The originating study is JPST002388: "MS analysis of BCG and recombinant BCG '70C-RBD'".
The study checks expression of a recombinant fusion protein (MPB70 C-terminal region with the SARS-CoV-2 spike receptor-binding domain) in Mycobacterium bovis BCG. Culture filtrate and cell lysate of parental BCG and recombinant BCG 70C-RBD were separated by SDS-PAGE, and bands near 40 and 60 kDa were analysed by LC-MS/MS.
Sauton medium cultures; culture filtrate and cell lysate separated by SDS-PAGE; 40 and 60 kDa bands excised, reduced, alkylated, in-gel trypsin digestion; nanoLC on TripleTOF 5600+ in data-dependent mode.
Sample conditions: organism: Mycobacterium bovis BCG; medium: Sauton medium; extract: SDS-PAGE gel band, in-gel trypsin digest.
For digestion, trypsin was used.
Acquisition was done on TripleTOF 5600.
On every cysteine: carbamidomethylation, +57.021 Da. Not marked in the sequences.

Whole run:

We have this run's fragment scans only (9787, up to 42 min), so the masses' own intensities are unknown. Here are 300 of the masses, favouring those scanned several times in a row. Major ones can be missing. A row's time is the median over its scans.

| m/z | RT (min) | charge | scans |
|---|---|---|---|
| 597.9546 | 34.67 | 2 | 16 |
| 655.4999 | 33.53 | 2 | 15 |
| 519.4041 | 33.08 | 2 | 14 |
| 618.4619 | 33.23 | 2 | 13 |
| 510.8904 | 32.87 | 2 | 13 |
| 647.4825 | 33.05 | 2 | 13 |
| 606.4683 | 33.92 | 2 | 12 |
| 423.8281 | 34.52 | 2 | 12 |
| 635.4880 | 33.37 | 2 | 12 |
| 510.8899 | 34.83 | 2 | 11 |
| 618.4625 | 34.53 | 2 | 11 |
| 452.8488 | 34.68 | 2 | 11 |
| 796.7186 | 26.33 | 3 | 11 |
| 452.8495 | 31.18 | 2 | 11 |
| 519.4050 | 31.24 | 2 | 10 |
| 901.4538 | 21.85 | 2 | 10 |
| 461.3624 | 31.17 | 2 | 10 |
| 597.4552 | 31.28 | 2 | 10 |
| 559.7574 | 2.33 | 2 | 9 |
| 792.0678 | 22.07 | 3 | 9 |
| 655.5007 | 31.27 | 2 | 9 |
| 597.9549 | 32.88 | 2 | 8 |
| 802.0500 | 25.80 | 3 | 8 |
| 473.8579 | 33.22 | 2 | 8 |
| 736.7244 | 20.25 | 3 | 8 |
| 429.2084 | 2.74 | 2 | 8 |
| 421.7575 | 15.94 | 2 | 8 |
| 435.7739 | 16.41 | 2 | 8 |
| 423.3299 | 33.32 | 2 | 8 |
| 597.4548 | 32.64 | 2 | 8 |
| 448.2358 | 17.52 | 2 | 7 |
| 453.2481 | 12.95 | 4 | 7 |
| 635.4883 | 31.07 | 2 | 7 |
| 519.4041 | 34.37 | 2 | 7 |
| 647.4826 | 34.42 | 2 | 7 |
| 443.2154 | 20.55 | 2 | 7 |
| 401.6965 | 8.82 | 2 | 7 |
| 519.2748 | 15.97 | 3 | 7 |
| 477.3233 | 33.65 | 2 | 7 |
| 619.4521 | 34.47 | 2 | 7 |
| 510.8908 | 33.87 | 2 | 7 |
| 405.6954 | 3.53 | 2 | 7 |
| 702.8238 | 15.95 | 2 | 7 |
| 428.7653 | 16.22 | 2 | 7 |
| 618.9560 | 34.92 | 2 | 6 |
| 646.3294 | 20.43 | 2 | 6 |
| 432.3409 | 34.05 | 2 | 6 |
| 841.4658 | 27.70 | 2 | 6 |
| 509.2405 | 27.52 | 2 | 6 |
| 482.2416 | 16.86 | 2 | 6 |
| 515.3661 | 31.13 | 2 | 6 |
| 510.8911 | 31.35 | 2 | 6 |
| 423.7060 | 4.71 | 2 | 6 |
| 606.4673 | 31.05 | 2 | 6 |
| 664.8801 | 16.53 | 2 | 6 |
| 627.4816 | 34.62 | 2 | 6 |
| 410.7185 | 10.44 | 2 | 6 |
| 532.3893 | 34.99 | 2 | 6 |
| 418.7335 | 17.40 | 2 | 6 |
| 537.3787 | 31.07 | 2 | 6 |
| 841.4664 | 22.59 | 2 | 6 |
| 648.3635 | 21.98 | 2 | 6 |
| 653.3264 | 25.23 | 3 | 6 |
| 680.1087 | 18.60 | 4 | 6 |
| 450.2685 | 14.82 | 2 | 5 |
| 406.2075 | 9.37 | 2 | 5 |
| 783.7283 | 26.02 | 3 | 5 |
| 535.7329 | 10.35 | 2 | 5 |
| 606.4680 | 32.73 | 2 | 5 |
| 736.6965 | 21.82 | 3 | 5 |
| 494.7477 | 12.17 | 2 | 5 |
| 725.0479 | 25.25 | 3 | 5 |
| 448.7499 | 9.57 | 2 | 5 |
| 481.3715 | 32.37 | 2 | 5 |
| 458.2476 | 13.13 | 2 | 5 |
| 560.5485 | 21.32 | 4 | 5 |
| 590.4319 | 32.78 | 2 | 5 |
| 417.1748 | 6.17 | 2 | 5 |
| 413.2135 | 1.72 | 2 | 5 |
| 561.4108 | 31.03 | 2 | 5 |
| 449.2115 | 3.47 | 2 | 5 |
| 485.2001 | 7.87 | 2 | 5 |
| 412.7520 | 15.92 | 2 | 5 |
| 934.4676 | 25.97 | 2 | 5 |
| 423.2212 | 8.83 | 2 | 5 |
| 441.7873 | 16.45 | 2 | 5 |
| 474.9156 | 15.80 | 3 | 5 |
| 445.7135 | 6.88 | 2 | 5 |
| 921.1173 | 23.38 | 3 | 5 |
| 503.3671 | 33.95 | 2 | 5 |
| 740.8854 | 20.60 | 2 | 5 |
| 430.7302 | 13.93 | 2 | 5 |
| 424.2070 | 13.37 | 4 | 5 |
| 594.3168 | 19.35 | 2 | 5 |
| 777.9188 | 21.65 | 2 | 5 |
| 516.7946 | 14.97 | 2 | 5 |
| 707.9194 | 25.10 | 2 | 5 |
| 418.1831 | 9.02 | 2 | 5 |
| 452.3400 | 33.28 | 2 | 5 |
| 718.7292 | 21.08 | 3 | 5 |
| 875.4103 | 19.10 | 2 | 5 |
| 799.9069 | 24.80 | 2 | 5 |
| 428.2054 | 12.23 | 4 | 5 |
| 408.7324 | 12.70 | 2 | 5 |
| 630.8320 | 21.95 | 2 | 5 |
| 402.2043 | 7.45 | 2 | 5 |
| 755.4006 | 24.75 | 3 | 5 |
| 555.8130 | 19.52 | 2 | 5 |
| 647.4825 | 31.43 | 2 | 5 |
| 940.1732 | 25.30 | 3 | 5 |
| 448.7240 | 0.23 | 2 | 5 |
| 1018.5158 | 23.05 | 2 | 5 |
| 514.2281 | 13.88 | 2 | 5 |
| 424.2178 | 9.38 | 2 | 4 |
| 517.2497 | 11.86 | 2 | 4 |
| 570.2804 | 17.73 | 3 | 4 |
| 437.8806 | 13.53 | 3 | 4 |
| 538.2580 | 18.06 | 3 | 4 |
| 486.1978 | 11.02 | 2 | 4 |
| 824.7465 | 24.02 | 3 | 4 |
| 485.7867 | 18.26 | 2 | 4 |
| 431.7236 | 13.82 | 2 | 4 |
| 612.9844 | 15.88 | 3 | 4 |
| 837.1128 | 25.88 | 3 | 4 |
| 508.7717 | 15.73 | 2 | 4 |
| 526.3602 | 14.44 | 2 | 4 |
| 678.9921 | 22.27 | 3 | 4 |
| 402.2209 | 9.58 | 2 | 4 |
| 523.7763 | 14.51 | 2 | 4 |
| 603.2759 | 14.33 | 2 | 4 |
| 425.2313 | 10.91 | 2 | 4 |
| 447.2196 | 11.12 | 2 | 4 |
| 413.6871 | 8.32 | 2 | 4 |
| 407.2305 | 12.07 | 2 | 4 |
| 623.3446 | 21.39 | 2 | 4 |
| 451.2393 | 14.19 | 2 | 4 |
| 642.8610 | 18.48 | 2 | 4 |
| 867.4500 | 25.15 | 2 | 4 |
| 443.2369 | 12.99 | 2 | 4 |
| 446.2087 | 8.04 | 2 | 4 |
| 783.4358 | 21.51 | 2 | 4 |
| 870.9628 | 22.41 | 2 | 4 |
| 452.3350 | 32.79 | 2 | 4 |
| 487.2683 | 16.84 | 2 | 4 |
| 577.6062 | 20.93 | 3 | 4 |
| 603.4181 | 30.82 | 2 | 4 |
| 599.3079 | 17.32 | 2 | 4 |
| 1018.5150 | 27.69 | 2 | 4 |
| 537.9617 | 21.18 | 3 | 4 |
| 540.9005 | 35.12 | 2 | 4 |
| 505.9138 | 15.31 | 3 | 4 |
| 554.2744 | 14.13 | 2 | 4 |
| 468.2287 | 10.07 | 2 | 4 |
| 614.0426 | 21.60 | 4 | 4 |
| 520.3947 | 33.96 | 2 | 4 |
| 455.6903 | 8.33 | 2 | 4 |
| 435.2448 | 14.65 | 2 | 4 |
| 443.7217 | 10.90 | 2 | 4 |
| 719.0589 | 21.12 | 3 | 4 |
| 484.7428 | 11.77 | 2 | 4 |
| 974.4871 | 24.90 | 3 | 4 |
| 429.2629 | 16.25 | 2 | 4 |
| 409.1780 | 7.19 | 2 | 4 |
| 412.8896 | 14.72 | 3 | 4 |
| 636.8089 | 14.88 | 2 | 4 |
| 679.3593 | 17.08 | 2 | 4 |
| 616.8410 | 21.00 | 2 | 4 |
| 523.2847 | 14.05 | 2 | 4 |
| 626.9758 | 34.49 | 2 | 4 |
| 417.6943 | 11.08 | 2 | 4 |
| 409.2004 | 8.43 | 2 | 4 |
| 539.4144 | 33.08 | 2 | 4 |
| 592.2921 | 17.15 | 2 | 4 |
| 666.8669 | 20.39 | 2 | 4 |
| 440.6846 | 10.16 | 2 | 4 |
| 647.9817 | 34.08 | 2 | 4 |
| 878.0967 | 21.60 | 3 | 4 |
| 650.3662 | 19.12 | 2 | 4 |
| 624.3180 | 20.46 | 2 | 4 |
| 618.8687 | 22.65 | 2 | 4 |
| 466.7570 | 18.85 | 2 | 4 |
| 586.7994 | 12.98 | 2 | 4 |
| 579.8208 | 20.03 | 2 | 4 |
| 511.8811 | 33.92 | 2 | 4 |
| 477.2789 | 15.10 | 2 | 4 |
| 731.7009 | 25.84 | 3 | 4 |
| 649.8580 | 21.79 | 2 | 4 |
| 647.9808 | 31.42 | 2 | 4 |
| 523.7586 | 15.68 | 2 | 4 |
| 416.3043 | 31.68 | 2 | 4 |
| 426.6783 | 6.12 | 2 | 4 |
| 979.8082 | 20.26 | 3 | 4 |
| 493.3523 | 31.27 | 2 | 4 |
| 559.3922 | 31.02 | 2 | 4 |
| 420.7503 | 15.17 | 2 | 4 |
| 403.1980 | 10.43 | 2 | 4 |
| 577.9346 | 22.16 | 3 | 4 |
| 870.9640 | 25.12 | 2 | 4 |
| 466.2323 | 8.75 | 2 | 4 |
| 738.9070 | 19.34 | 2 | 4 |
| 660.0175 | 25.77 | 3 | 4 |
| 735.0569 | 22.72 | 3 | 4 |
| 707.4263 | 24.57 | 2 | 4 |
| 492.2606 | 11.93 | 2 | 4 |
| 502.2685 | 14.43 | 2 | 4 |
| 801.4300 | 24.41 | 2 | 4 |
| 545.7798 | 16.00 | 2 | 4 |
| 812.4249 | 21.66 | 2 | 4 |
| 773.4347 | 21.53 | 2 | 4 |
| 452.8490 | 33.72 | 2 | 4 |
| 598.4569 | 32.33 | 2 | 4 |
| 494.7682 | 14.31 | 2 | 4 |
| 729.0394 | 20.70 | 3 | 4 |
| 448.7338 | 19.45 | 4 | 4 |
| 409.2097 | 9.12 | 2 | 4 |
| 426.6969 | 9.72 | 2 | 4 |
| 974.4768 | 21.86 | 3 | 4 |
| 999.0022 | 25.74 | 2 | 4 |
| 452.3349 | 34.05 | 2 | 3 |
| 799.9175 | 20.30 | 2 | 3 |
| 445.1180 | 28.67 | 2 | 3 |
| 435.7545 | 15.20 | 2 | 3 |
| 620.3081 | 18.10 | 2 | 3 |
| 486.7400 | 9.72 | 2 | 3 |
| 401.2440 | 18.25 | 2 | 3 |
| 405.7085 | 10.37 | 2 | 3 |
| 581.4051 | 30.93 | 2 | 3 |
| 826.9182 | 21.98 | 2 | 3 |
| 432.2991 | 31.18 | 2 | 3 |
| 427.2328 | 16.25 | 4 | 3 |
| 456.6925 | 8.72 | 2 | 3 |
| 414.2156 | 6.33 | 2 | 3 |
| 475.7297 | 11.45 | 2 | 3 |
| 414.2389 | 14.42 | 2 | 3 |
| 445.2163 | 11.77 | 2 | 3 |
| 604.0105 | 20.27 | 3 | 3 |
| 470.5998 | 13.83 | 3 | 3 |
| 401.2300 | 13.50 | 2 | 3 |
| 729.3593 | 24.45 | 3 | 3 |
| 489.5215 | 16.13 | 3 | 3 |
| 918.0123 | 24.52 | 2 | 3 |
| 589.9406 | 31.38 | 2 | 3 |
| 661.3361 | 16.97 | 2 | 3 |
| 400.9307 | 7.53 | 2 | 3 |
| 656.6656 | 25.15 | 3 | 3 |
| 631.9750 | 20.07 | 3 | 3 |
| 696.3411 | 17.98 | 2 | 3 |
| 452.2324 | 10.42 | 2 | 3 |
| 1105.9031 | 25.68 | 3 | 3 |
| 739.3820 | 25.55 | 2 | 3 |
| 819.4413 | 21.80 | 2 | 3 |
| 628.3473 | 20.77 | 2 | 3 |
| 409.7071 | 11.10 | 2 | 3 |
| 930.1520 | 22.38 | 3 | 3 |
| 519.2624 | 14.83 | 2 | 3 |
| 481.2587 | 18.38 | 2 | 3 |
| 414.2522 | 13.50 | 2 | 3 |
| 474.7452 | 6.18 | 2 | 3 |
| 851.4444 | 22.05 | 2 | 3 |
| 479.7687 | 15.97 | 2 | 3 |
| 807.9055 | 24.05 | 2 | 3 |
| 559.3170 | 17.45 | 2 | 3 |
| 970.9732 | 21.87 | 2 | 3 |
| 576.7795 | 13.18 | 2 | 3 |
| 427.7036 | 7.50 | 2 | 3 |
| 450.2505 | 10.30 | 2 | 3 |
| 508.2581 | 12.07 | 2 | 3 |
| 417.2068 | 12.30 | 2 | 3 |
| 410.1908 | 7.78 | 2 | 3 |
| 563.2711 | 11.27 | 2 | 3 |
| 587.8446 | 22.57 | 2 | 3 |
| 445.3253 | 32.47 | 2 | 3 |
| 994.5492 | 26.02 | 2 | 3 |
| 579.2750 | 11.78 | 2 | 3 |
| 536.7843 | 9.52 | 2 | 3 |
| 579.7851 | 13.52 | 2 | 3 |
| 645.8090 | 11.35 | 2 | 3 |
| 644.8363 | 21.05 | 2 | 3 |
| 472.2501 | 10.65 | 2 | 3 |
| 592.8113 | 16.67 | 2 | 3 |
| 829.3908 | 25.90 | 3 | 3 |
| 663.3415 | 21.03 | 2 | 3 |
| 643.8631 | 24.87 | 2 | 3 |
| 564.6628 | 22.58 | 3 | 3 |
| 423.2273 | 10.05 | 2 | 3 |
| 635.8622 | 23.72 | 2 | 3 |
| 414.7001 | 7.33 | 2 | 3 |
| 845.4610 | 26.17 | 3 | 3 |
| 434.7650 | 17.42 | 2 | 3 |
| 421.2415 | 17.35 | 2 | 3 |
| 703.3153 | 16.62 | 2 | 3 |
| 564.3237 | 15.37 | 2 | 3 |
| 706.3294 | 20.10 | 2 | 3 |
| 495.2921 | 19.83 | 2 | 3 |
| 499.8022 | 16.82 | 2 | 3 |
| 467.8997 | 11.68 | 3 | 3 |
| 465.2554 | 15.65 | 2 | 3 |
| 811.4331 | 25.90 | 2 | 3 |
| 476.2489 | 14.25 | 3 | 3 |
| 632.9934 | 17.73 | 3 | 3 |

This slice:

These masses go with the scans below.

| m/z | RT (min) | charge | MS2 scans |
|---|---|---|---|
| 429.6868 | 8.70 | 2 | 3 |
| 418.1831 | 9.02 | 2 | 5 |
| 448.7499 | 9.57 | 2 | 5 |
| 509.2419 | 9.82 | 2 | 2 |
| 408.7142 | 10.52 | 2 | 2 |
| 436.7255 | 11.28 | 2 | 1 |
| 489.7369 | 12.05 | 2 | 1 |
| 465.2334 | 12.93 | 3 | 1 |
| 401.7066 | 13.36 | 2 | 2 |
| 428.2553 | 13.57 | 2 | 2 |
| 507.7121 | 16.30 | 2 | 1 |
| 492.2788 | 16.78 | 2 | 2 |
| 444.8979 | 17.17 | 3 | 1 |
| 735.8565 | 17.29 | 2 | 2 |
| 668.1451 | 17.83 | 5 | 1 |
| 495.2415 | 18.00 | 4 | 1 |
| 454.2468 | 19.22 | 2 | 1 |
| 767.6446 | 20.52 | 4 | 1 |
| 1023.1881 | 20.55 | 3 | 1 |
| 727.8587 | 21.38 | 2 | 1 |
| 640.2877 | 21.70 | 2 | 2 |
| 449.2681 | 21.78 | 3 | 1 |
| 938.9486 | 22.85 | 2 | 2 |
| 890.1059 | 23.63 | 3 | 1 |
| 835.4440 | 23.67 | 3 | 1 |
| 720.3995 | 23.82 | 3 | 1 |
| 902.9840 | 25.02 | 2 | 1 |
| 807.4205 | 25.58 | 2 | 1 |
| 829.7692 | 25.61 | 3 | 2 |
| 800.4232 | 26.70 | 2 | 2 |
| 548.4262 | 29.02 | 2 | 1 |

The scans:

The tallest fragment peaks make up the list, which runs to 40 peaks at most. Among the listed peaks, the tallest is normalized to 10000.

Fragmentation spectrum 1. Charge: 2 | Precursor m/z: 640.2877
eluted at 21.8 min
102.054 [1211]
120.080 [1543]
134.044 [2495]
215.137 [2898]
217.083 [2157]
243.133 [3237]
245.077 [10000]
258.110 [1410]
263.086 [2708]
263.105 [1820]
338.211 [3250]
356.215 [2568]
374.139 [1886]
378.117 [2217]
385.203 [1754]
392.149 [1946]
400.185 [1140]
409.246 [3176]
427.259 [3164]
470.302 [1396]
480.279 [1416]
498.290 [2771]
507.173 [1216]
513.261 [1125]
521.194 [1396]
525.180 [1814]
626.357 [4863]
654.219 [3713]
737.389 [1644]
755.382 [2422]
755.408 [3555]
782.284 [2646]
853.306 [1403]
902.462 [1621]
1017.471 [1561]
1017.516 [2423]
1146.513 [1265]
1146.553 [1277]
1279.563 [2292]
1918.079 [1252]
Fragment matches:
* 102.054 = a1
* 120.080 = Imm-F
* 134.044 = y1
* 215.137 = a2
* 243.133 = b2
* 245.077 = y2-18
* 258.110 = internal-QE
* 263.086 = y2
* 263.105 = internal-FD
* 338.211 = b3-18
* 356.215 = b3
* 374.139 = internal-EFD-18
* 378.117 = y3
* 392.149 = internal-EFD
* 400.185 = internal-AAQE
* 409.246 = b4-18
* 427.259 = b4
* 470.302 = a5
* 480.279 = b5-18
* 498.290 = b5
* 507.173 = y4-18
* 525.180 = y4
* 626.357 = b6
* 654.219 = y5
* 737.389 = b7-18
* 755.382 = b7
* 782.284 = y6
* 853.306 = y7
* 902.462 = b8
* 1017.471 = b9
* 1146.513 = b10
* 1279.563 = p
Proposed peptide: ELLAAQEFDED
Confidence: almost certain, 99%

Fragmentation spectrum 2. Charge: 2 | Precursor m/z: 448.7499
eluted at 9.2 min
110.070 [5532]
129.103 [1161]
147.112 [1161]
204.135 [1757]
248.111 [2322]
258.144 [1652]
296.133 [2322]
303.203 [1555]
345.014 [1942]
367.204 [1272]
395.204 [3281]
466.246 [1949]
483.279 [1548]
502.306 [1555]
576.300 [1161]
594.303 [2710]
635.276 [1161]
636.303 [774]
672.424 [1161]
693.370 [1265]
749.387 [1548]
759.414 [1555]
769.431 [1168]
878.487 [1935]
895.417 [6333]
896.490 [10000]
Fragment matches:
* 110.070 = Imm-H
* 129.103 = y1-18
* 147.112 = y1
* 204.135 = y2
* 258.144 = internal-SAV
* 296.133 = b3
* 303.203 = y3
* 367.204 = a4
* 395.204 = b4
* 466.246 = b5
* 502.306 = y5
* 576.300 = b6-18
* 594.303 = b6
* 672.424 = y7
* 693.370 = b7
* 759.414 = y8
* 896.490 = p
Proposed peptide: HSAVAQVGK
Confidence: almost certain, 99%

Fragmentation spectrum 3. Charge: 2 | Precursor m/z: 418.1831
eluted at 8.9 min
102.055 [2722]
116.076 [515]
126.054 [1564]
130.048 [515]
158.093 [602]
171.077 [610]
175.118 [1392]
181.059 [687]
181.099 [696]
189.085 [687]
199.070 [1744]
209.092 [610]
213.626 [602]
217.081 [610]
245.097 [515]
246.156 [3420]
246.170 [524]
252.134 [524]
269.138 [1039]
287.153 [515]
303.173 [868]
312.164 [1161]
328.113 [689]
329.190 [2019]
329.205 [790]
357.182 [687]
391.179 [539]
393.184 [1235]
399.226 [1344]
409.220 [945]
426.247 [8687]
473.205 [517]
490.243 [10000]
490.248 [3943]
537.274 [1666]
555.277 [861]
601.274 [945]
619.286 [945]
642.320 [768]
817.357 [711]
Fragment matches:
* 102.055 = a1
* 158.093 = y1-17
* 175.118 = y1
* 189.085 = a2
* 199.070 = b2-18
* 217.081 = b2
* 245.097 = internal-PM(ox)
* 246.156 = y2
* 328.113 = b3-18
* 329.190 = y3-64
* 426.247 = y4-64
* 490.243 = y4
* 601.274 = y5-18
* 619.286 = y5
* 642.320 = y6-64
Proposed peptide: ESEPM(ox)AR
Confidence: almost certain, 99%

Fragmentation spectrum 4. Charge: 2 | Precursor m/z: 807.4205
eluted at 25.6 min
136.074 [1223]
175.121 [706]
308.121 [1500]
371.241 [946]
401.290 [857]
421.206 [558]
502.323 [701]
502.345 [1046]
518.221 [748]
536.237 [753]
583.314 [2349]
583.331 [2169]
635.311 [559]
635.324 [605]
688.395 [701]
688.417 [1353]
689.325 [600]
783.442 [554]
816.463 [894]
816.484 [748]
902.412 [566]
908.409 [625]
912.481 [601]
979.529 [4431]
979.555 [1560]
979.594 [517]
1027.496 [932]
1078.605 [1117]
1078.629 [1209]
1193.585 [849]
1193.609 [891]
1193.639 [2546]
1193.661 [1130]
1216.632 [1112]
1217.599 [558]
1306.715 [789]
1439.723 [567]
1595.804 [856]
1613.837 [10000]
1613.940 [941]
Fragment matches:
* 136.074 = Imm-Y
* 175.121 = y1
* 308.121 = b3
* 401.290 = y3
* 421.206 = b4
* 502.345 = y4
* 518.221 = b5-18
* 536.237 = b5
* 635.311 = b6
* 688.417 = y5
* 816.463 = y6
* 908.409 = b8-18
* 979.529 = y7
* 1078.605 = y8
* 1193.639 = y9
* 1306.715 = y10
* 1439.723 = b12
* 1613.837 = p
Proposed peptide: SGYLDVYQWTLIR
Confidence: almost certain, 99%

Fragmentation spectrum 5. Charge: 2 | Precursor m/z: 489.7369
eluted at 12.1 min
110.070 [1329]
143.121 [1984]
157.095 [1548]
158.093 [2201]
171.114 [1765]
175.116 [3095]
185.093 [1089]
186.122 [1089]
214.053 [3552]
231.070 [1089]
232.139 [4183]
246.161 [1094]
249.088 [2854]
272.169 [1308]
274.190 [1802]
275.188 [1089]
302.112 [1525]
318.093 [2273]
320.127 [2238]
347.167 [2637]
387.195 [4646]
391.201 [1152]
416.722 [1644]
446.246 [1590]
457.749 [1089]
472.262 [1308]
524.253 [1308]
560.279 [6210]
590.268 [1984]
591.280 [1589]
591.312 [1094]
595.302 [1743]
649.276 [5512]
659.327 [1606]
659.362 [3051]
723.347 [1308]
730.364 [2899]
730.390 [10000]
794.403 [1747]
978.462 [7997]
Fragment matches:
* 158.093 = y1-17
* 175.116 = y1
* 185.093 = b2-64
* 232.139 = y2
* 249.088 = b2
* 302.112 = b3-18
* 320.127 = b3
* 347.167 = y3
* 446.246 = y4
* 560.279 = y5
* 659.362 = y6
* 730.390 = y7
* 978.462 = p
Proposed peptide: TM(ox)AVNVDGR
Confidence: almost certain, 99%

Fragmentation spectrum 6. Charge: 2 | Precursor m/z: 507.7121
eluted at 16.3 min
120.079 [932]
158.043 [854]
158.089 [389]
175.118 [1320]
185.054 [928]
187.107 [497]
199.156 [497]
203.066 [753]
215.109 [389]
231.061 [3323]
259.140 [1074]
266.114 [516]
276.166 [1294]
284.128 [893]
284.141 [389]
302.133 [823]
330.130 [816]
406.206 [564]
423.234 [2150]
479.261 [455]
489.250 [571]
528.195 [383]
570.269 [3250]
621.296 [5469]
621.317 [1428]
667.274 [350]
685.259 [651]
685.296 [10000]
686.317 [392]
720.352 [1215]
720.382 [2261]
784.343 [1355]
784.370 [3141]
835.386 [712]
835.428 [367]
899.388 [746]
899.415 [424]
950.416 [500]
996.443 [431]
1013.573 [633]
Fragment matches:
* 120.079 = Imm-F
* 175.118 = y1
* 203.066 = a2
* 231.061 = b2
* 259.140 = y2-17
* 276.166 = y2
* 302.133 = a3
* 330.130 = b3
* 406.206 = y3-17
* 423.234 = y3
* 528.195 = b5-64
* 570.269 = y4
* 621.296 = y5-64
* 685.296 = y5
* 784.370 = y6
* 835.386 = y7-64
* 899.388 = y7
Proposed peptide: N(deam)DVDM(ox)FTR
Confidence: almost certain, 99%

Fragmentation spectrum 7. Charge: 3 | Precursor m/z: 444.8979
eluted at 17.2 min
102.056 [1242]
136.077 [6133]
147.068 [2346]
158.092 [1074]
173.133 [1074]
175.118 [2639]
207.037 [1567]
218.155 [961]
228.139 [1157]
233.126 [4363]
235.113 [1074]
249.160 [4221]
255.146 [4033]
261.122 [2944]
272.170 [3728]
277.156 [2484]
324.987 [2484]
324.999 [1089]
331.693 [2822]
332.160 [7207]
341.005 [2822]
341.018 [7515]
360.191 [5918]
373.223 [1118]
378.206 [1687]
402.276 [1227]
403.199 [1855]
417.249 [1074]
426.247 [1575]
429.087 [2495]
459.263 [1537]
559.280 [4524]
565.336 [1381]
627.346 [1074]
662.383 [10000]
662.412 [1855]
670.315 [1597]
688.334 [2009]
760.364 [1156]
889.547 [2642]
Fragment matches:
* 102.056 = Imm-E
* 136.077 = Imm-Y
* 158.092 = y1-17
* 175.118 = y1
* 249.160 = a2
* 255.146 = y2-17
* 272.170 = y2
* 277.156 = b2
* 360.191 = b3-18
* 373.223 = y3
* 378.206 = b3
* 426.247 = y4-18
* 459.263 = b4-18
* 559.280 = y5
* 627.346 = b6-18
* 670.315 = y6-18
* 688.334 = y6
Proposed peptide: YLTVPAEDATPR
Confidence: almost certain, 99%

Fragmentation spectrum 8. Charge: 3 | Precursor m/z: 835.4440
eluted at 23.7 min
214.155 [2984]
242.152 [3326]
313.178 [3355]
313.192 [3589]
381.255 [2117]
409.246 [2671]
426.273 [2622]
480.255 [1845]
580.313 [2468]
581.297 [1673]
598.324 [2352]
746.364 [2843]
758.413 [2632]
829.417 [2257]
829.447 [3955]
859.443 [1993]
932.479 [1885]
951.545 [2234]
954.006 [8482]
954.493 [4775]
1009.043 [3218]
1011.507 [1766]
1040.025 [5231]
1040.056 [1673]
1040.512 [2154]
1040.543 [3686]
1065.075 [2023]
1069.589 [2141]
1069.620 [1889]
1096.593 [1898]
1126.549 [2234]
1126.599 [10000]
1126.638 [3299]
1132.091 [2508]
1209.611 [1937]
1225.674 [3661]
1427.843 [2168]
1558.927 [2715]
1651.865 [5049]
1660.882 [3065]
Fragment matches:
* 214.155 = a2
* 242.152 = b2
* 313.192 = b3
* 381.255 = internal-GPLI
* 409.246 = b4-17
* 426.273 = b4
* 480.255 = y4
* 580.313 = b6-18
* 581.297 = b6-17
* 598.324 = b6
* 746.364 = y6
* 829.447 = p-18^3
* 859.443 = y7
* 932.479 = b10-18
* 954.006 = y18^2
* 954.493 = y8-18
* 1011.507 = y19^2
* 1040.025 = y20^2
* 1040.056 = b21-17^2
* 1040.512 = y20^2+i
* 1040.543 = b21-17^2+i
* 1069.589 = y9
* 1096.593 = y21^2
* 1126.599 = y10
* 1132.091 = y22^2
* 1225.674 = y11
* 1651.865 = y15
Proposed peptide: QLAIGDPSAPDTLVGPLIHEAAYR
Confidence: almost certain, 99%

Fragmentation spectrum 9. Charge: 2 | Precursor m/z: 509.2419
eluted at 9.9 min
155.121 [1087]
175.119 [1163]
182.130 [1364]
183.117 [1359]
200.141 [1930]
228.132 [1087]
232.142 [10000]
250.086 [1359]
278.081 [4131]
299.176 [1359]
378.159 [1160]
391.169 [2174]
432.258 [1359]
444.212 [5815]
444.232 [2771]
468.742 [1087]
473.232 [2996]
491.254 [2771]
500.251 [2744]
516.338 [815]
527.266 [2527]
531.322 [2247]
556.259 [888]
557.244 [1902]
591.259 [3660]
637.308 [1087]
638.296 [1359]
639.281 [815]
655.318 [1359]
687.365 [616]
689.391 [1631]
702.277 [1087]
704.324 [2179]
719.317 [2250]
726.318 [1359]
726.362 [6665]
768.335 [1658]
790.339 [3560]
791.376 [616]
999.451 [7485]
Fragment matches:
* 175.119 = y1
* 200.141 = a2
* 228.132 = b2
* 232.142 = y2
* 299.176 = b3
* 444.212 = y4
* 500.251 = p-18^2
* 527.266 = y5-64
* 556.259 = b5-18
* 557.244 = b5-17
* 591.259 = y5
* 655.318 = y6-64
* 702.277 = y6-17
* 719.317 = y6
* 726.362 = y7-64
* 768.335 = b7-18
* 790.339 = y7
Proposed peptide: QVAQM(ox)PDGR
Confidence: almost certain, 99%

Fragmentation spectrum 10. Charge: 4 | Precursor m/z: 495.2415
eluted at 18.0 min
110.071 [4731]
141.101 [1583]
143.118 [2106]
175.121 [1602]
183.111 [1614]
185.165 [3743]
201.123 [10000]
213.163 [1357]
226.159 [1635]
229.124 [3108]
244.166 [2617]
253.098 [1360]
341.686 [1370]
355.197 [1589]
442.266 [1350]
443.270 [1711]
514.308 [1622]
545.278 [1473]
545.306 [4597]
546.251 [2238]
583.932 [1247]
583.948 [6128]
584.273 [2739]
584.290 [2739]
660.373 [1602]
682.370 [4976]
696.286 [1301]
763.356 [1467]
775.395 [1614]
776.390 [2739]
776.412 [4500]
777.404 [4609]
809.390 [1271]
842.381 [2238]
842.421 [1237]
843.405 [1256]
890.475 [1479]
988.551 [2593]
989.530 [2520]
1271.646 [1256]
Fragment matches:
* 110.071 = Imm-H
* 175.121 = y1
* 185.165 = internal-IV-28
* 201.123 = a2
* 213.163 = internal-IV
* 229.124 = b2
* 253.098 = internal-HD
* 341.686 = y5^2
* 545.306 = y4
* 546.251 = y13^3
* 583.948 = y14^3
* 584.273 = y14^3+i
* 584.290 = y14^3+i
* 682.370 = y5
* 842.381 = y6
Proposed peptide: DLLDNHDTIVCHEIQR
Confidence: highly likely, 90%

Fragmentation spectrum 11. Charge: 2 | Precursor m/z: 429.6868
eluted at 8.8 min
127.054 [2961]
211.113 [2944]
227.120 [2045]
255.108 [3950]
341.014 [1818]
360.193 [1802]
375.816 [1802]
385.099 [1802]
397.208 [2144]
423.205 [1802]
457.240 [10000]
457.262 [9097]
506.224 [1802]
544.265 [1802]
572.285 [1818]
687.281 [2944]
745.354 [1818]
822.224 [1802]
Fragment matches:
* 360.193 = y3
* 385.099 = b4-17
* 457.262 = y4
* 572.285 = y5
* 687.281 = y6
Proposed peptide: GNDDPANR
Confidence: almost certain, 99%

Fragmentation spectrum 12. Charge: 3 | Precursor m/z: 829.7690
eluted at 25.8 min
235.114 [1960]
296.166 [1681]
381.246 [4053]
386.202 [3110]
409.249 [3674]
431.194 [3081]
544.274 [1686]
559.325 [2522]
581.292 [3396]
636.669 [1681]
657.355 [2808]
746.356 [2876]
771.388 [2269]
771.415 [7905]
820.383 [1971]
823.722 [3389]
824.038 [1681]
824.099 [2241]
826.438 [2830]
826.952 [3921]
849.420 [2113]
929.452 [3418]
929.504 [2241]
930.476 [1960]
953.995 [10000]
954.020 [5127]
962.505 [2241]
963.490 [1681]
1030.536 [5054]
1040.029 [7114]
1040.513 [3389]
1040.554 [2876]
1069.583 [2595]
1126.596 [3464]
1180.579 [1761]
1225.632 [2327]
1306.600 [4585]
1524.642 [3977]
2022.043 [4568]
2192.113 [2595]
Compared with scan 8, the neutral mass is about 17.02 Da lighter. The peaks in common include that scan's y6, y9, y10 and y18^2. Moved by the same mass: that scan's b3 to 296.166, b4 to 409.249, b6 to 581.292.
Fragment matches:
* 296.166 = b3
* 381.246 = a4
* 409.249 = b4
* 581.292 = b6
* 746.356 = y6
* 824.099 = p-17^3
* 826.438 = y15^2
* 826.952 = y15^2+i
* 953.995 = y18^2
* 1040.029 = b21^2
* 1069.583 = y9
* 1126.596 = y10
* 1225.632 = y11
* 2022.043 = y19
* 2192.113 = y21
Proposed peptide: (pyro)-QLAIGDPSAPDTLVGPLIHEAAYR
Confidence: highly likely, 90%

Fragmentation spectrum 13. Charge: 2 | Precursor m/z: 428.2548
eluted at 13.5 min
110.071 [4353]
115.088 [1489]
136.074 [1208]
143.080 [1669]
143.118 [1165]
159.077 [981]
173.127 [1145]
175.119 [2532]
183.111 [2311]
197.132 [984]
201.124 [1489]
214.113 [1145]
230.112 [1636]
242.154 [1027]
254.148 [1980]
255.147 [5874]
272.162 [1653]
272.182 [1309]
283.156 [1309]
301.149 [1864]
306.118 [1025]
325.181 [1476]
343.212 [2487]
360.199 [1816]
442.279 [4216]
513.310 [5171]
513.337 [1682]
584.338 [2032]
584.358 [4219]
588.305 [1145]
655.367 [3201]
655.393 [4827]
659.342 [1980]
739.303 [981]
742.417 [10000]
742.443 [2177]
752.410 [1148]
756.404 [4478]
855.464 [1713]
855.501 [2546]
Fragment matches:
* 115.088 = internal-AA-28
* 143.080 = internal-AA
* 159.077 = internal-SA
* 173.127 = a2
* 175.119 = y1
* 183.111 = b2-18
* 201.124 = b2
* 230.112 = internal-SAA
* 242.154 = internal-AAV
* 254.148 = b3-18
* 255.147 = y2-17
* 272.162 = b3
* 301.149 = internal-SAAA
* 343.212 = y3
* 442.279 = y4
* 513.310 = b6
* 584.338 = b7
* 584.358 = y6
* 655.393 = y7
* 742.417 = y8
* 855.501 = p
Proposed peptide: ISAAAVAPR
Confidence: almost certain, 99%

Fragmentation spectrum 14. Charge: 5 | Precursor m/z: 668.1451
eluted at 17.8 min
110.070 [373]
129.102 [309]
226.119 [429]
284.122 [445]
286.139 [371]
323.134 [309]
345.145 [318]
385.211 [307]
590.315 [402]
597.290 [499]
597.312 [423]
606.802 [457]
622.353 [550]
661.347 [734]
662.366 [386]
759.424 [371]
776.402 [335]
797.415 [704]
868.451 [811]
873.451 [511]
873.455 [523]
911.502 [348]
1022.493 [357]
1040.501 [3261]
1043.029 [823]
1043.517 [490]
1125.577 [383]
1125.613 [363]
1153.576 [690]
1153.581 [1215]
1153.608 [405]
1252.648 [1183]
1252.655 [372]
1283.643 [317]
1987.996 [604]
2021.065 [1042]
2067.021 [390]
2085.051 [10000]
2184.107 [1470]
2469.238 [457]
Fragment matches:
* 110.070 = Imm-H
* 129.102 = y1-18
* 226.119 = b5-17^2
* 284.122 = internal-PGE
* 286.139 = internal-GEV
* 345.145 = internal-TAGD
* 385.211 = internal-GDIV
* 590.315 = y5
* 597.290 = b6
* 606.802 = y11^2
* 661.347 = y6
* 797.415 = b8
* 868.451 = b9
* 873.451 = y16-17^2
* 911.502 = y8
* 1022.493 = b11-18
* 1040.501 = b11
* 1043.029 = y20^2
* 1043.517 = y20^2+i
* 1125.577 = a12
* 1153.581 = b12
* 1252.655 = b13
* 1987.996 = y19
* 2021.065 = y20-64
* 2067.021 = y20-18
* 2085.051 = y20
* 2184.107 = y21
* 2469.238 = y24
Proposed peptide: KQGPGEVTAGDIVPPAGVTVHNPGM(ox)HIATLNDK
Confidence: highly likely, 90%

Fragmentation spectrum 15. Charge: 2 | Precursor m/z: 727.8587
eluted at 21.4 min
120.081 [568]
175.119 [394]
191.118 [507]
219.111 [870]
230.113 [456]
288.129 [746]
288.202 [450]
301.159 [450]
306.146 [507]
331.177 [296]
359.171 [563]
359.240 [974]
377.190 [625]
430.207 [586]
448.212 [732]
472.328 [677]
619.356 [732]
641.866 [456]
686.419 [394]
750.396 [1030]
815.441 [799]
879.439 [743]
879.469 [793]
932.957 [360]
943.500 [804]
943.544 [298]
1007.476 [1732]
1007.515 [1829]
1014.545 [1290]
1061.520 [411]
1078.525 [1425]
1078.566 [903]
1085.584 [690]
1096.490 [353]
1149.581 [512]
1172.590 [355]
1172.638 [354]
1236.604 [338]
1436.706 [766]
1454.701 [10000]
Fragment matches:
* 120.081 = Imm-F
* 175.119 = y1
* 191.118 = a2
* 219.111 = b2
* 230.113 = internal-ASA
* 288.129 = b3-18
* 288.202 = y2
* 306.146 = b3
* 359.171 = b4-18
* 359.240 = y3
* 377.190 = b4
* 430.207 = b5-18
* 448.212 = b5
* 472.328 = y4
* 619.356 = y5
* 750.396 = y6
* 815.441 = y7-64
* 879.439 = y7
* 943.500 = y8-64
* 1007.515 = y8
* 1014.545 = y9-64
* 1061.520 = y9-17
* 1078.525 = y9
* 1085.584 = y10-64
* 1096.490 = b10
* 1149.581 = y10
* 1236.604 = y11
* 1454.701 = p
Proposed peptide: FASAAQEMM(ox)IALR
Confidence: highly likely, 90%
Other contenders: FASAAQEM(ox)MIALR (less likely, 10%)
The fragments leave the site open.

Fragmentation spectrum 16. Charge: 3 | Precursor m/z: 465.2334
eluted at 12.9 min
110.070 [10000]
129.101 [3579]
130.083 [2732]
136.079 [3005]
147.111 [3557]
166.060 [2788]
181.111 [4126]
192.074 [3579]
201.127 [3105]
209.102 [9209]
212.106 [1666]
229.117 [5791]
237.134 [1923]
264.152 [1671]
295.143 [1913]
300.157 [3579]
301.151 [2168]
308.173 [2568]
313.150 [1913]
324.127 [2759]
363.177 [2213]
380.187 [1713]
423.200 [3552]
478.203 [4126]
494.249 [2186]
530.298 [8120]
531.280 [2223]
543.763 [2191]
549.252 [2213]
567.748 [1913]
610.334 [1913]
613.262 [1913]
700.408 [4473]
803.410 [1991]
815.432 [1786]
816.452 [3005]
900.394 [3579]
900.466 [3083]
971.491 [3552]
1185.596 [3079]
Fragment matches:
* 110.070 = Imm-H
* 129.101 = y1-18
* 130.083 = y1-17
* 147.111 = y1
* 181.111 = a2
* 209.102 = b2
* 212.106 = b4^2
* 237.134 = internal-HV
* 308.173 = b3
* 324.127 = internal-HAD
* 363.177 = internal-APGH
* 423.200 = b4
* 478.203 = internal-PGHAD
* 494.249 = b5
* 543.763 = y10^2
* 567.748 = b11^2
* 803.410 = y7
* 900.466 = y8
* 971.491 = y9
* 1185.596 = y11
Proposed peptide: AHVDAPGHADYIK
Confidence: almost certain, 99%

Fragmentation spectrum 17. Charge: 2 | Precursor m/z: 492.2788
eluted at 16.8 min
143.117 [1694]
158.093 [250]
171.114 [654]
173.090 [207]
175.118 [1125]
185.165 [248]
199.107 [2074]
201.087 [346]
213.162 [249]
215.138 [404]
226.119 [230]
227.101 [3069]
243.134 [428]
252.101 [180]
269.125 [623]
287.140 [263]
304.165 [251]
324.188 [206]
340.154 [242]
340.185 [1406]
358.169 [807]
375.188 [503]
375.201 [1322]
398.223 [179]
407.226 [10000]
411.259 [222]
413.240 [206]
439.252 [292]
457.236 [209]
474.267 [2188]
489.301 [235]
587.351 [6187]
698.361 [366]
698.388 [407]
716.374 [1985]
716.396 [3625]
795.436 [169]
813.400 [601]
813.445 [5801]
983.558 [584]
Fragment matches:
* 143.117 = a2
* 158.093 = y1-17
* 171.114 = b2
* 173.090 = internal-AE-28
* 175.118 = y1
* 185.165 = internal-LV-28
* 199.107 = internal-PE-28
* 201.087 = internal-AE
* 213.162 = internal-LV
* 215.138 = internal-EL-28
* 227.101 = internal-PE
* 243.134 = internal-EL
* 287.140 = y2-17
* 304.165 = y2
* 340.185 = internal-PEL
* 358.169 = y3-17
* 375.201 = y3
* 398.223 = y7-18^2
* 407.226 = y7^2
* 413.240 = internal-ELVA
* 439.252 = internal-VPEL
* 457.236 = y4-17
* 474.267 = y4
* 587.351 = y5
* 698.388 = y6-18
* 716.396 = y6
* 795.436 = y7-18
* 813.445 = y7
* 983.558 = p
Proposed peptide: AVPELVAER
Confidence: almost certain, 99%

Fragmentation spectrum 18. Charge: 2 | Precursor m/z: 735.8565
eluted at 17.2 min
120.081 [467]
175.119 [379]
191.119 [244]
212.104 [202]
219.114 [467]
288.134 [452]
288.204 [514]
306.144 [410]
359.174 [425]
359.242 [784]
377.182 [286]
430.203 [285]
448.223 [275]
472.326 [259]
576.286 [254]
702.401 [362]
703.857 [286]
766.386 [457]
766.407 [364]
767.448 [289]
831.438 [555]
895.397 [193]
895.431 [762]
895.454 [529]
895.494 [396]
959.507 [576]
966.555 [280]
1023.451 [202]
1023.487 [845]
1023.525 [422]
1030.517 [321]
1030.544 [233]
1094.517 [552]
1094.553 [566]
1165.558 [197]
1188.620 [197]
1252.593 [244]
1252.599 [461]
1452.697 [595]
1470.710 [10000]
Relative to scan 15, the neutral mass is about 16.00 Da heavier. The peaks in common include that scan's b2, b3, b4, b5, y1, y2, y3 and y4. Shifted by that mass: that scan's y6 to 766.386, y7 to 895.431, y9 to 1094.517, y10 to 1165.558, y11 to 1252.599.
Fragment matches:
* 120.081 = Imm-F
* 175.119 = y1
* 191.119 = a2
* 219.114 = b2
* 288.134 = b3-18
* 288.204 = y2
* 306.144 = b3
* 359.174 = b4-18
* 359.242 = y3
* 377.182 = b4
* 430.203 = b5-18
* 448.223 = b5
* 472.326 = y4
* 576.286 = b6
* 702.401 = y6-64
* 703.857 = p-64^2
* 766.386 = y6
* 831.438 = y7-64
* 895.431 = y7
* 959.507 = y8-64
* 1023.487 = y8
* 1030.544 = y9-64
* 1094.517 = y9
* 1165.558 = y10
* 1188.620 = y11-64
* 1252.599 = y11
* 1470.710 = p
Proposed peptide: FASAAQEM(ox)M(ox)IALR
Confidence: almost certain, 99%

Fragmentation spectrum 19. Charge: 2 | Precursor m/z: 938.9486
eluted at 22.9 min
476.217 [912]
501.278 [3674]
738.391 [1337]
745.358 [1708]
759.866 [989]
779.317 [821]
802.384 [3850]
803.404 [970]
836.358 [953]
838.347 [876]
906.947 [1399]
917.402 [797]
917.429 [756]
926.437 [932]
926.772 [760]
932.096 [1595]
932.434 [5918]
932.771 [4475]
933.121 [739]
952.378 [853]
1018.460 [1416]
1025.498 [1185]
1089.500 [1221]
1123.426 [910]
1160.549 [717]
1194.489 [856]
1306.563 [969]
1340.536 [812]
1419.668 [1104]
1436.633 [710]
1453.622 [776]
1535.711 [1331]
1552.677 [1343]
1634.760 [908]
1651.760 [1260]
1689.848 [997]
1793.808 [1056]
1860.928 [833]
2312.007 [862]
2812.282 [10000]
Fragment matches: none made
Proposed peptide: no confident match

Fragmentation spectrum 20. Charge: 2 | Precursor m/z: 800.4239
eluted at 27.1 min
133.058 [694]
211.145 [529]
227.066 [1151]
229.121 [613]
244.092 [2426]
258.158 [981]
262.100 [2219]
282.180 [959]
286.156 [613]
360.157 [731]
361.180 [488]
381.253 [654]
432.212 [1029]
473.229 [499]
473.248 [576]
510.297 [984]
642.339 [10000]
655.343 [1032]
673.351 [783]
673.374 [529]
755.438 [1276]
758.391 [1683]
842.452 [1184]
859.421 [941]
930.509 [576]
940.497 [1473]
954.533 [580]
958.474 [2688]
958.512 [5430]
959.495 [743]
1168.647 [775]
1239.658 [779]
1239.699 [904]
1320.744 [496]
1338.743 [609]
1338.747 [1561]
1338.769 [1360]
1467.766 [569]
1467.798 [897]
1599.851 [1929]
Fragment matches:
* 133.058 = y1
* 211.145 = internal-LP
* 229.121 = internal-VE
* 244.092 = y2-18
* 258.158 = a2
* 262.100 = y2
* 282.180 = internal-PIA
* 286.156 = b2
* 360.157 = internal-PDF
* 361.180 = y3
* 381.253 = internal-PIAV
* 432.212 = y4
* 473.248 = internal-PDFL
* 510.297 = internal-PIAVE
* 642.339 = y6
* 673.351 = internal-PDFLSL
* 755.438 = y7
* 758.391 = b6
* 842.452 = y8
* 930.509 = a8
* 940.497 = b8-18
* 958.512 = b8
* 1168.647 = b10
* 1239.658 = b11
* 1320.744 = b12-18
* 1338.747 = b12
* 1467.798 = b13
* 1599.851 = p
Proposed peptide: WVPDFLSLPIAVEN
Confidence: almost certain, 99%

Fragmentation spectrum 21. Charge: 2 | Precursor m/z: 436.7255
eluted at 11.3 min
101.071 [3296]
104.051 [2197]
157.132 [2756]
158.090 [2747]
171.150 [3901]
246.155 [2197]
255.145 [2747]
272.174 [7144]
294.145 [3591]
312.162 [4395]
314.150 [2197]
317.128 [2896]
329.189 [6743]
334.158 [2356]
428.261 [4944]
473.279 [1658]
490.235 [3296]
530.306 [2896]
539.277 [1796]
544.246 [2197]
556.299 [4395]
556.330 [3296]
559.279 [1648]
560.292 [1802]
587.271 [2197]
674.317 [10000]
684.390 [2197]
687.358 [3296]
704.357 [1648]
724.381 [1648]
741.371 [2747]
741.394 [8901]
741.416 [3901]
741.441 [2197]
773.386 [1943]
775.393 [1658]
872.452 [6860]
Fragment matches:
* 101.071 = Imm-Q
* 104.051 = Imm-M
* 158.090 = y1-17
* 255.145 = y2-17
* 272.174 = y2
* 312.162 = y3-17
* 314.150 = internal-GQQ
* 317.128 = b3
* 329.189 = y3
* 428.261 = y4
* 539.277 = y5-17
* 544.246 = b5
* 556.330 = y5
* 684.390 = y6
* 724.381 = y7-17
* 741.394 = y7
* 872.452 = p
Proposed peptide: MGQQVGPR
Confidence: almost certain, 99%

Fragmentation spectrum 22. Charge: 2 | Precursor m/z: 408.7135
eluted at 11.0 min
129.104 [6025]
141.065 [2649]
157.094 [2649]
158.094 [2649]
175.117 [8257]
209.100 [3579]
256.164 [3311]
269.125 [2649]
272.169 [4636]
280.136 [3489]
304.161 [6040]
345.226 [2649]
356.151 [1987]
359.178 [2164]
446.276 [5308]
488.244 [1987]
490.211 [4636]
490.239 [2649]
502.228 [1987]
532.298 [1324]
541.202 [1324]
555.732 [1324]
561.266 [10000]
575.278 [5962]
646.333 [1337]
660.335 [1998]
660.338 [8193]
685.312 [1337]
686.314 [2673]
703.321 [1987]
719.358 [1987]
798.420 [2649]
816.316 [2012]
Fragment matches:
* 129.104 = a2
* 157.094 = b2
* 158.094 = y1-17
* 175.117 = y1
* 256.164 = b3
* 304.161 = y2
* 490.239 = y4
* 561.266 = y5
* 660.335 = y6
Proposed peptide: GVVAADER
Confidence: almost certain, 99%

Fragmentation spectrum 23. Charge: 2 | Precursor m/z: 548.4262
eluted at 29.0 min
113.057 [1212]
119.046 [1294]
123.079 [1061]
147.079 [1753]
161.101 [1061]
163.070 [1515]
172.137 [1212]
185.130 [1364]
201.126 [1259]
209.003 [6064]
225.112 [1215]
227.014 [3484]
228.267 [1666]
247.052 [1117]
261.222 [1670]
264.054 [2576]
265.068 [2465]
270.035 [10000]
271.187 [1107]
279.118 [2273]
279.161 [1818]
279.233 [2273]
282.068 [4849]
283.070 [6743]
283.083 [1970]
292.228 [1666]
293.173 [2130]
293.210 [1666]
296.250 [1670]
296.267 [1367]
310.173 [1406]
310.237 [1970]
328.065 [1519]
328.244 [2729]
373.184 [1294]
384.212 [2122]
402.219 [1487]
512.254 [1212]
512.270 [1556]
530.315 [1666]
Fragment matches: none made
Proposed peptide: unassigned

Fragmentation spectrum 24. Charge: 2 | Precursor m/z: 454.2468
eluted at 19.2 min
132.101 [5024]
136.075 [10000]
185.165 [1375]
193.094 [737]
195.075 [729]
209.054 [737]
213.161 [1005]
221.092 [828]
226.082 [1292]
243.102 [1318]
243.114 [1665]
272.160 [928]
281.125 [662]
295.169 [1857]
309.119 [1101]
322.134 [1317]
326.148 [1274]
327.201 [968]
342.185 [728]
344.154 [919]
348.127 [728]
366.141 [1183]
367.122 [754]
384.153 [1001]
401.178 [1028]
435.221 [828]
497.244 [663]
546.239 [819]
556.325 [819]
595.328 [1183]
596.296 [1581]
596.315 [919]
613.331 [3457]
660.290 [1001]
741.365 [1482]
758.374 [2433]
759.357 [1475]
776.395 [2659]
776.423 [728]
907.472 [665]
Fragment matches:
* 132.101 = y1
* 136.075 = Imm-Y
* 185.165 = a2
* 193.094 = internal-GY-28
* 213.161 = b2
* 221.092 = internal-GY
* 295.169 = y2
* 326.148 = internal-NQT-18
* 327.201 = b3
* 344.154 = internal-NQT
* 401.178 = internal-NQTG
* 435.221 = y4-18
* 556.325 = b5
* 595.328 = b6-18
* 596.296 = b6-17
* 613.331 = b6
* 758.374 = b7-18
* 759.357 = b7-17
* 776.395 = b7
Proposed peptide: LVNQTGYL
Confidence: almost certain, 99%

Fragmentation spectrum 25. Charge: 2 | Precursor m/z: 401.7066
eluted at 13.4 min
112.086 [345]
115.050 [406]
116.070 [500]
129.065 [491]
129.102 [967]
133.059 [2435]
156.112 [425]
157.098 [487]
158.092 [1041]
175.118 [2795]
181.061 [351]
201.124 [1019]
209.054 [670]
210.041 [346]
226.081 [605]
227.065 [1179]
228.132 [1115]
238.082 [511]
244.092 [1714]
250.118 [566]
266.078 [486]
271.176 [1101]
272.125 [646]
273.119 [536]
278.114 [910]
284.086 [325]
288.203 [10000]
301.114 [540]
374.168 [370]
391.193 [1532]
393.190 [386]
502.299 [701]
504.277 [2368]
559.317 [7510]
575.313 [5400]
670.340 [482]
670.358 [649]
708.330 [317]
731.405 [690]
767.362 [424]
Fragment matches:
* 112.086 = Imm-R-17
* 129.102 = internal-GV-28
* 157.098 = internal-GV
* 158.092 = y1-17
* 175.118 = y1
* 226.081 = b2-18
* 227.065 = b2-17
* 244.092 = b2
* 271.176 = y2-17
* 272.125 = internal-GVD
* 273.119 = a3
* 284.086 = b3-17
* 288.203 = y2
* 301.114 = b3
* 393.190 = p-17^2
* 502.299 = y4
* 559.317 = y5
* 670.358 = y6-17
Proposed peptide: DQGVDLR
Confidence: almost certain, 98%

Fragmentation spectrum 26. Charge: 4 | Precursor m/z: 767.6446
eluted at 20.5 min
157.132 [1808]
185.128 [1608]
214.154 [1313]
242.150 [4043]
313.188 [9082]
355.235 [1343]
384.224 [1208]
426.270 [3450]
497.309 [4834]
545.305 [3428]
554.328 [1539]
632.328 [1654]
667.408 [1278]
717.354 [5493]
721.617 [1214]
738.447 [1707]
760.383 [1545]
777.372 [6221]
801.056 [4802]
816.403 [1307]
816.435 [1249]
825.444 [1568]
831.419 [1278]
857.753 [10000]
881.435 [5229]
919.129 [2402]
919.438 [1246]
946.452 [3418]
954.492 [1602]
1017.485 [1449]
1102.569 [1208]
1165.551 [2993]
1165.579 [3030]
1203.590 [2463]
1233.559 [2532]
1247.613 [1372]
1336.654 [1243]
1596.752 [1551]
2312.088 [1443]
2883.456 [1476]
Fragment matches:
* 157.132 = a2
* 185.128 = b2
* 313.188 = b3
* 426.270 = b4
* 497.309 = b5
* 545.305 = y5
* 554.328 = b6
* 667.408 = b7
* 717.354 = y7
* 721.617 = y29^4
* 738.447 = b8
* 777.372 = y23^3
* 801.056 = y24^3
* 816.435 = y8
* 857.753 = y26^3
* 881.435 = y27^3
* 919.129 = y28^3
* 1102.569 = y11
* 1165.551 = y23^2
* 1203.590 = y12
* 1596.752 = y16
* 2312.088 = y23-18
* 2883.456 = y29
Proposed peptide: AIQLAGLAPGDIDHVNAHATGTQVGDLAEGR
Confidence: highly likely, 90%
Probable co-eluting peptide: QLIAEQAAEIDTADAQNLEEK, charge 3, m/z 767.38; its peaks: b2 242.150, b3 355.235, y5 632.328, y6 760.383, b8 825.444, y7 831.419, y8 946.452, b9 954.492, y9 1017.485, y11 1233.559

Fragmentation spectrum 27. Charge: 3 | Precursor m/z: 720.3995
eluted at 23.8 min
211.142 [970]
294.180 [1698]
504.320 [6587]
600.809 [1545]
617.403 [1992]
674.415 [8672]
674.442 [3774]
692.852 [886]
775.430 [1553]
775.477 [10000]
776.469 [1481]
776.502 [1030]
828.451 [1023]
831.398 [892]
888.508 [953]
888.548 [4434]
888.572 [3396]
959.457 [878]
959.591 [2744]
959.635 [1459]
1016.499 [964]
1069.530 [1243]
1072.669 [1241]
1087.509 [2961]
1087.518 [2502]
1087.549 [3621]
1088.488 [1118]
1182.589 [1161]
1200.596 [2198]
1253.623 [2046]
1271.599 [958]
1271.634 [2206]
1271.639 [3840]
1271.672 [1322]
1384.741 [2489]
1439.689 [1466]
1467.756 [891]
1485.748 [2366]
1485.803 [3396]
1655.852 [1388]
Fragment matches:
* 211.142 = internal-LP
* 294.180 = y2
* 504.320 = y4
* 600.809 = b12^2
* 617.403 = y5
* 674.415 = y6
* 692.852 = b14^2
* 775.477 = y7
* 776.469 = y7+i
* 828.451 = b17^2
* 831.398 = b8
* 888.548 = y8
* 959.457 = b9
* 959.591 = y9
* 1016.499 = b10
* 1069.530 = b11-18
* 1072.669 = y10
* 1087.518 = b11
* 1182.589 = b12-18
* 1200.596 = b12
* 1253.623 = b13-18
* 1271.639 = b13
* 1384.741 = b14
* 1467.756 = b15-18
* 1485.748 = b15
* 1655.852 = b17
Proposed peptide: SIAYHGTTQGALAITGLPLFK
Confidence: almost certain, 99%

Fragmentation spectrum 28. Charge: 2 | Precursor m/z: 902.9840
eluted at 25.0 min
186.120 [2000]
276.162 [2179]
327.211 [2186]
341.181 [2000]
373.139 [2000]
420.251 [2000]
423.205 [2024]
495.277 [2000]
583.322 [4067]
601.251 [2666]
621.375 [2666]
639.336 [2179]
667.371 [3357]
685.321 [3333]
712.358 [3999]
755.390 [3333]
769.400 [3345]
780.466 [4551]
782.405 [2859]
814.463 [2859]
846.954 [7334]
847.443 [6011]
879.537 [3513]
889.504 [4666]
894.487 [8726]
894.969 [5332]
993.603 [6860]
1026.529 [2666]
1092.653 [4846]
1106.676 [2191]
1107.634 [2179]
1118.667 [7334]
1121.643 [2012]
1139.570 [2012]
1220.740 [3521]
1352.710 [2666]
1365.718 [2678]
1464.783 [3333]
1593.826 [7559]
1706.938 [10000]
Fragment matches: none made
Proposed peptide: none found

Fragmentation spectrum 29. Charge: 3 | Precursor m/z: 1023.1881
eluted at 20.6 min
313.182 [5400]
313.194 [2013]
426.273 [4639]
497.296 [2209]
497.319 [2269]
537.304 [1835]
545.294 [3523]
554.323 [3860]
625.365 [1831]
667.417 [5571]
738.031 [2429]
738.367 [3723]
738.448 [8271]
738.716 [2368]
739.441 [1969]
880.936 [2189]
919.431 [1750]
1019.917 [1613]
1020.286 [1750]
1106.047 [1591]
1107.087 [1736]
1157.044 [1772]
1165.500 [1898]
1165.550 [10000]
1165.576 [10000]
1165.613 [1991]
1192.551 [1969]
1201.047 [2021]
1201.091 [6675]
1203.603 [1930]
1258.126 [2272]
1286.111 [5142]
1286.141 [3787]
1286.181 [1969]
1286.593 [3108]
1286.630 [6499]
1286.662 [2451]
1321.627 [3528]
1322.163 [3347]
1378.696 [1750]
The same neutral mass as scan 26, at another charge and at about the same time. Shared peaks include scan 26's b4, b5, b6, b7, b8, y5, y12 and y23^2.
Fragment matches:
* 313.182 = b3
* 426.273 = b4
* 497.319 = b5
* 537.304 = b6-17
* 545.294 = y5
* 554.323 = b6
* 667.417 = b7
* 738.448 = b8
* 739.441 = b8+i
* 1157.044 = y23-17^2
* 1165.550 = y23^2
* 1192.551 = y24-17^2
* 1201.091 = y24^2
* 1203.603 = y12
* 1286.141 = y26^2
* 1286.630 = y26^2+i
* 1321.627 = y27^2
Proposed peptide: AIQLAGLAPGDIDHVNAHATGTQVGDLAEGR
Confidence: highly likely, 90%

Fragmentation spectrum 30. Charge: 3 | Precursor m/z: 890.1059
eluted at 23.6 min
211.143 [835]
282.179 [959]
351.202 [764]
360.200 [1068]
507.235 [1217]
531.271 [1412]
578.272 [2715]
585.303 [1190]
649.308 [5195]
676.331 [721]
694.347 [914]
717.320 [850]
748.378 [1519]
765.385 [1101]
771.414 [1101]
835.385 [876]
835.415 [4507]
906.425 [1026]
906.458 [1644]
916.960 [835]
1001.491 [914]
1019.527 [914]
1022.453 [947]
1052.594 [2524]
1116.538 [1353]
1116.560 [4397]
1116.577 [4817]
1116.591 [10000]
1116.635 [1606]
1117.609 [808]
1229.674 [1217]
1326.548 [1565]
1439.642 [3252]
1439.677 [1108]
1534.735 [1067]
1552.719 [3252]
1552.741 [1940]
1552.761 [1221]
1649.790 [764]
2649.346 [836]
Fragment matches:
* 211.143 = internal-LP
* 282.179 = internal-PLA
* 360.200 = y3
* 507.235 = y4
* 531.271 = b6
* 578.272 = y5
* 585.303 = y6-64
* 649.308 = y6
* 676.331 = b7-18
* 694.347 = b7
* 748.378 = y7
* 765.385 = b8
* 771.414 = y8-64
* 835.415 = y8
* 906.458 = y9
* 916.960 = y18^2
* 1001.491 = y10-18
* 1019.527 = y10
* 1052.594 = y11-64
* 1116.577 = y11
* 1229.674 = y12
* 1326.548 = b14
* 1439.642 = b15
* 1534.735 = b16-18
* 1552.741 = b16
* 1649.790 = b17
Proposed peptide: TSATGIYAAGDCTGLLPLASVAAM(ox)QGR
Confidence: almost certain, 99%

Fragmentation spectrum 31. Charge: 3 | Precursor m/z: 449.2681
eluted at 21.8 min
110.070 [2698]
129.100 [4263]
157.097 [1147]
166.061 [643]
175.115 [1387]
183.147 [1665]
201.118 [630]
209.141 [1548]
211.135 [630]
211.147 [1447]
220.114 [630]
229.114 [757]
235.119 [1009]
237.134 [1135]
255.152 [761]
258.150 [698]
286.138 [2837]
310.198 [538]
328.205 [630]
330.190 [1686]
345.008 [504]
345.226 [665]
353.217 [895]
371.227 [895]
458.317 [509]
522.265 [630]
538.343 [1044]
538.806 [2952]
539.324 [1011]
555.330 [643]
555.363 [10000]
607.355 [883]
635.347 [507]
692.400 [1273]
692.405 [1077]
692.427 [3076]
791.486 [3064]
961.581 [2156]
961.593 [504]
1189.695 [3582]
Fragment matches: none made
Proposed peptide: unassigned

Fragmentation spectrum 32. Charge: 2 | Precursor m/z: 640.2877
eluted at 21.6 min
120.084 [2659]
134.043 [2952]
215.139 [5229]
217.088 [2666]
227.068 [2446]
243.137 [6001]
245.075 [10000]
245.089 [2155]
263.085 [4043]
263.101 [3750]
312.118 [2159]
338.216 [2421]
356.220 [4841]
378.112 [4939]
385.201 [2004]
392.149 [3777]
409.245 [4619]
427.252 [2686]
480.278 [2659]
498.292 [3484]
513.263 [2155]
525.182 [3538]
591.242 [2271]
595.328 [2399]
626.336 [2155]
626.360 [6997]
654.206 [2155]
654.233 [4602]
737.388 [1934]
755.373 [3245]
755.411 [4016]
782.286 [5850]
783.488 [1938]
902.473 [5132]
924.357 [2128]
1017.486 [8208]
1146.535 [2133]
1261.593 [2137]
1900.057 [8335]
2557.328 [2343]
Same precursor as scan 1 and at about the same time. Recurring here: that scan's b9, b10, y1, y2, y3, y4, y5 and y6.
Fragment matches:
* 134.043 = y1
* 215.139 = a2
* 243.137 = b2
* 245.075 = y2-18
* 263.085 = y2
* 263.101 = internal-FD
* 338.216 = b3-18
* 356.220 = b3
* 378.112 = y3
* 392.149 = internal-EFD
* 409.245 = b4-18
* 427.252 = b4
* 480.278 = b5-18
* 498.292 = b5
* 525.182 = y4
* 626.360 = b6
* 654.233 = y5
* 737.388 = b7-18
* 755.411 = b7
* 782.286 = y6
* 902.473 = b8
* 924.357 = y8
* 1017.486 = b9
* 1146.535 = b10
Proposed peptide: ELLAAQEFDED
Confidence: almost certain, 99%

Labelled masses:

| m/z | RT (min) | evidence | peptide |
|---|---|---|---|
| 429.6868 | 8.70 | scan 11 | GNDDPANR |
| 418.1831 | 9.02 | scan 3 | ESEPM(ox)AR |
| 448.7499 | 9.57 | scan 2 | HSAVAQVGK |
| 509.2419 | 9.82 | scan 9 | QVAQM(ox)PDGR |
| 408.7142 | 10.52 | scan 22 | GVVAADER |
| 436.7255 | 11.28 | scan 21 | MGQQVGPR |
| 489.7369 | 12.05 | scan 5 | TM(ox)AVNVDGR |
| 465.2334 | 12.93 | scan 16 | AHVDAPGHADYIK |
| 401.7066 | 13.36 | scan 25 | DQGVDLR |
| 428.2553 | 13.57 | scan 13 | ISAAAVAPR |
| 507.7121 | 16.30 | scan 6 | N(deam)DVDM(ox)FTR |
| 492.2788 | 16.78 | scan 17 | AVPELVAER |
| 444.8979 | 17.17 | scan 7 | YLTVPAEDATPR |
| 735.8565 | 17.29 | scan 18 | FASAAQEM(ox)M(ox)IALR |
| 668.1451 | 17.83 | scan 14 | KQGPGEVTAGDIVPPAGVTVHNPGM(ox)HIATLNDK |
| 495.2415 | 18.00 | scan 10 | DLLDNHDTIVCHEIQR |
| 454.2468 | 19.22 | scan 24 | LVNQTGYL |
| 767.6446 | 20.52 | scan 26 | AIQLAGLAPGDIDHVNAHATGTQVGDLAEGR |
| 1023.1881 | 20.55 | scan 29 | AIQLAGLAPGDIDHVNAHATGTQVGDLAEGR |
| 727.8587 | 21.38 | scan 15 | FASAAQEMM(ox)IALR (site uncertain) |
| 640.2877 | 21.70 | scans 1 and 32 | ELLAAQEFDED |
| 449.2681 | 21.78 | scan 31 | unassigned |
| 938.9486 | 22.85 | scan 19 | unassigned |
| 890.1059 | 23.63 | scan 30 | TSATGIYAAGDCTGLLPLASVAAM(ox)QGR |
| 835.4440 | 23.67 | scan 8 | QLAIGDPSAPDTLVGPLIHEAAYR |
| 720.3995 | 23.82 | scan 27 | SIAYHGTTQGALAITGLPLFK |
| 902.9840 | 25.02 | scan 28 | unassigned |
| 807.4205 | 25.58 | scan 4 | SGYLDVYQWTLIR |
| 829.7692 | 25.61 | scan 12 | (pyro)-QLAIGDPSAPDTLVGPLIHEAAYR |
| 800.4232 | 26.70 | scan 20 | WVPDFLSLPIAVEN |
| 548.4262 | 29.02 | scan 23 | unassigned |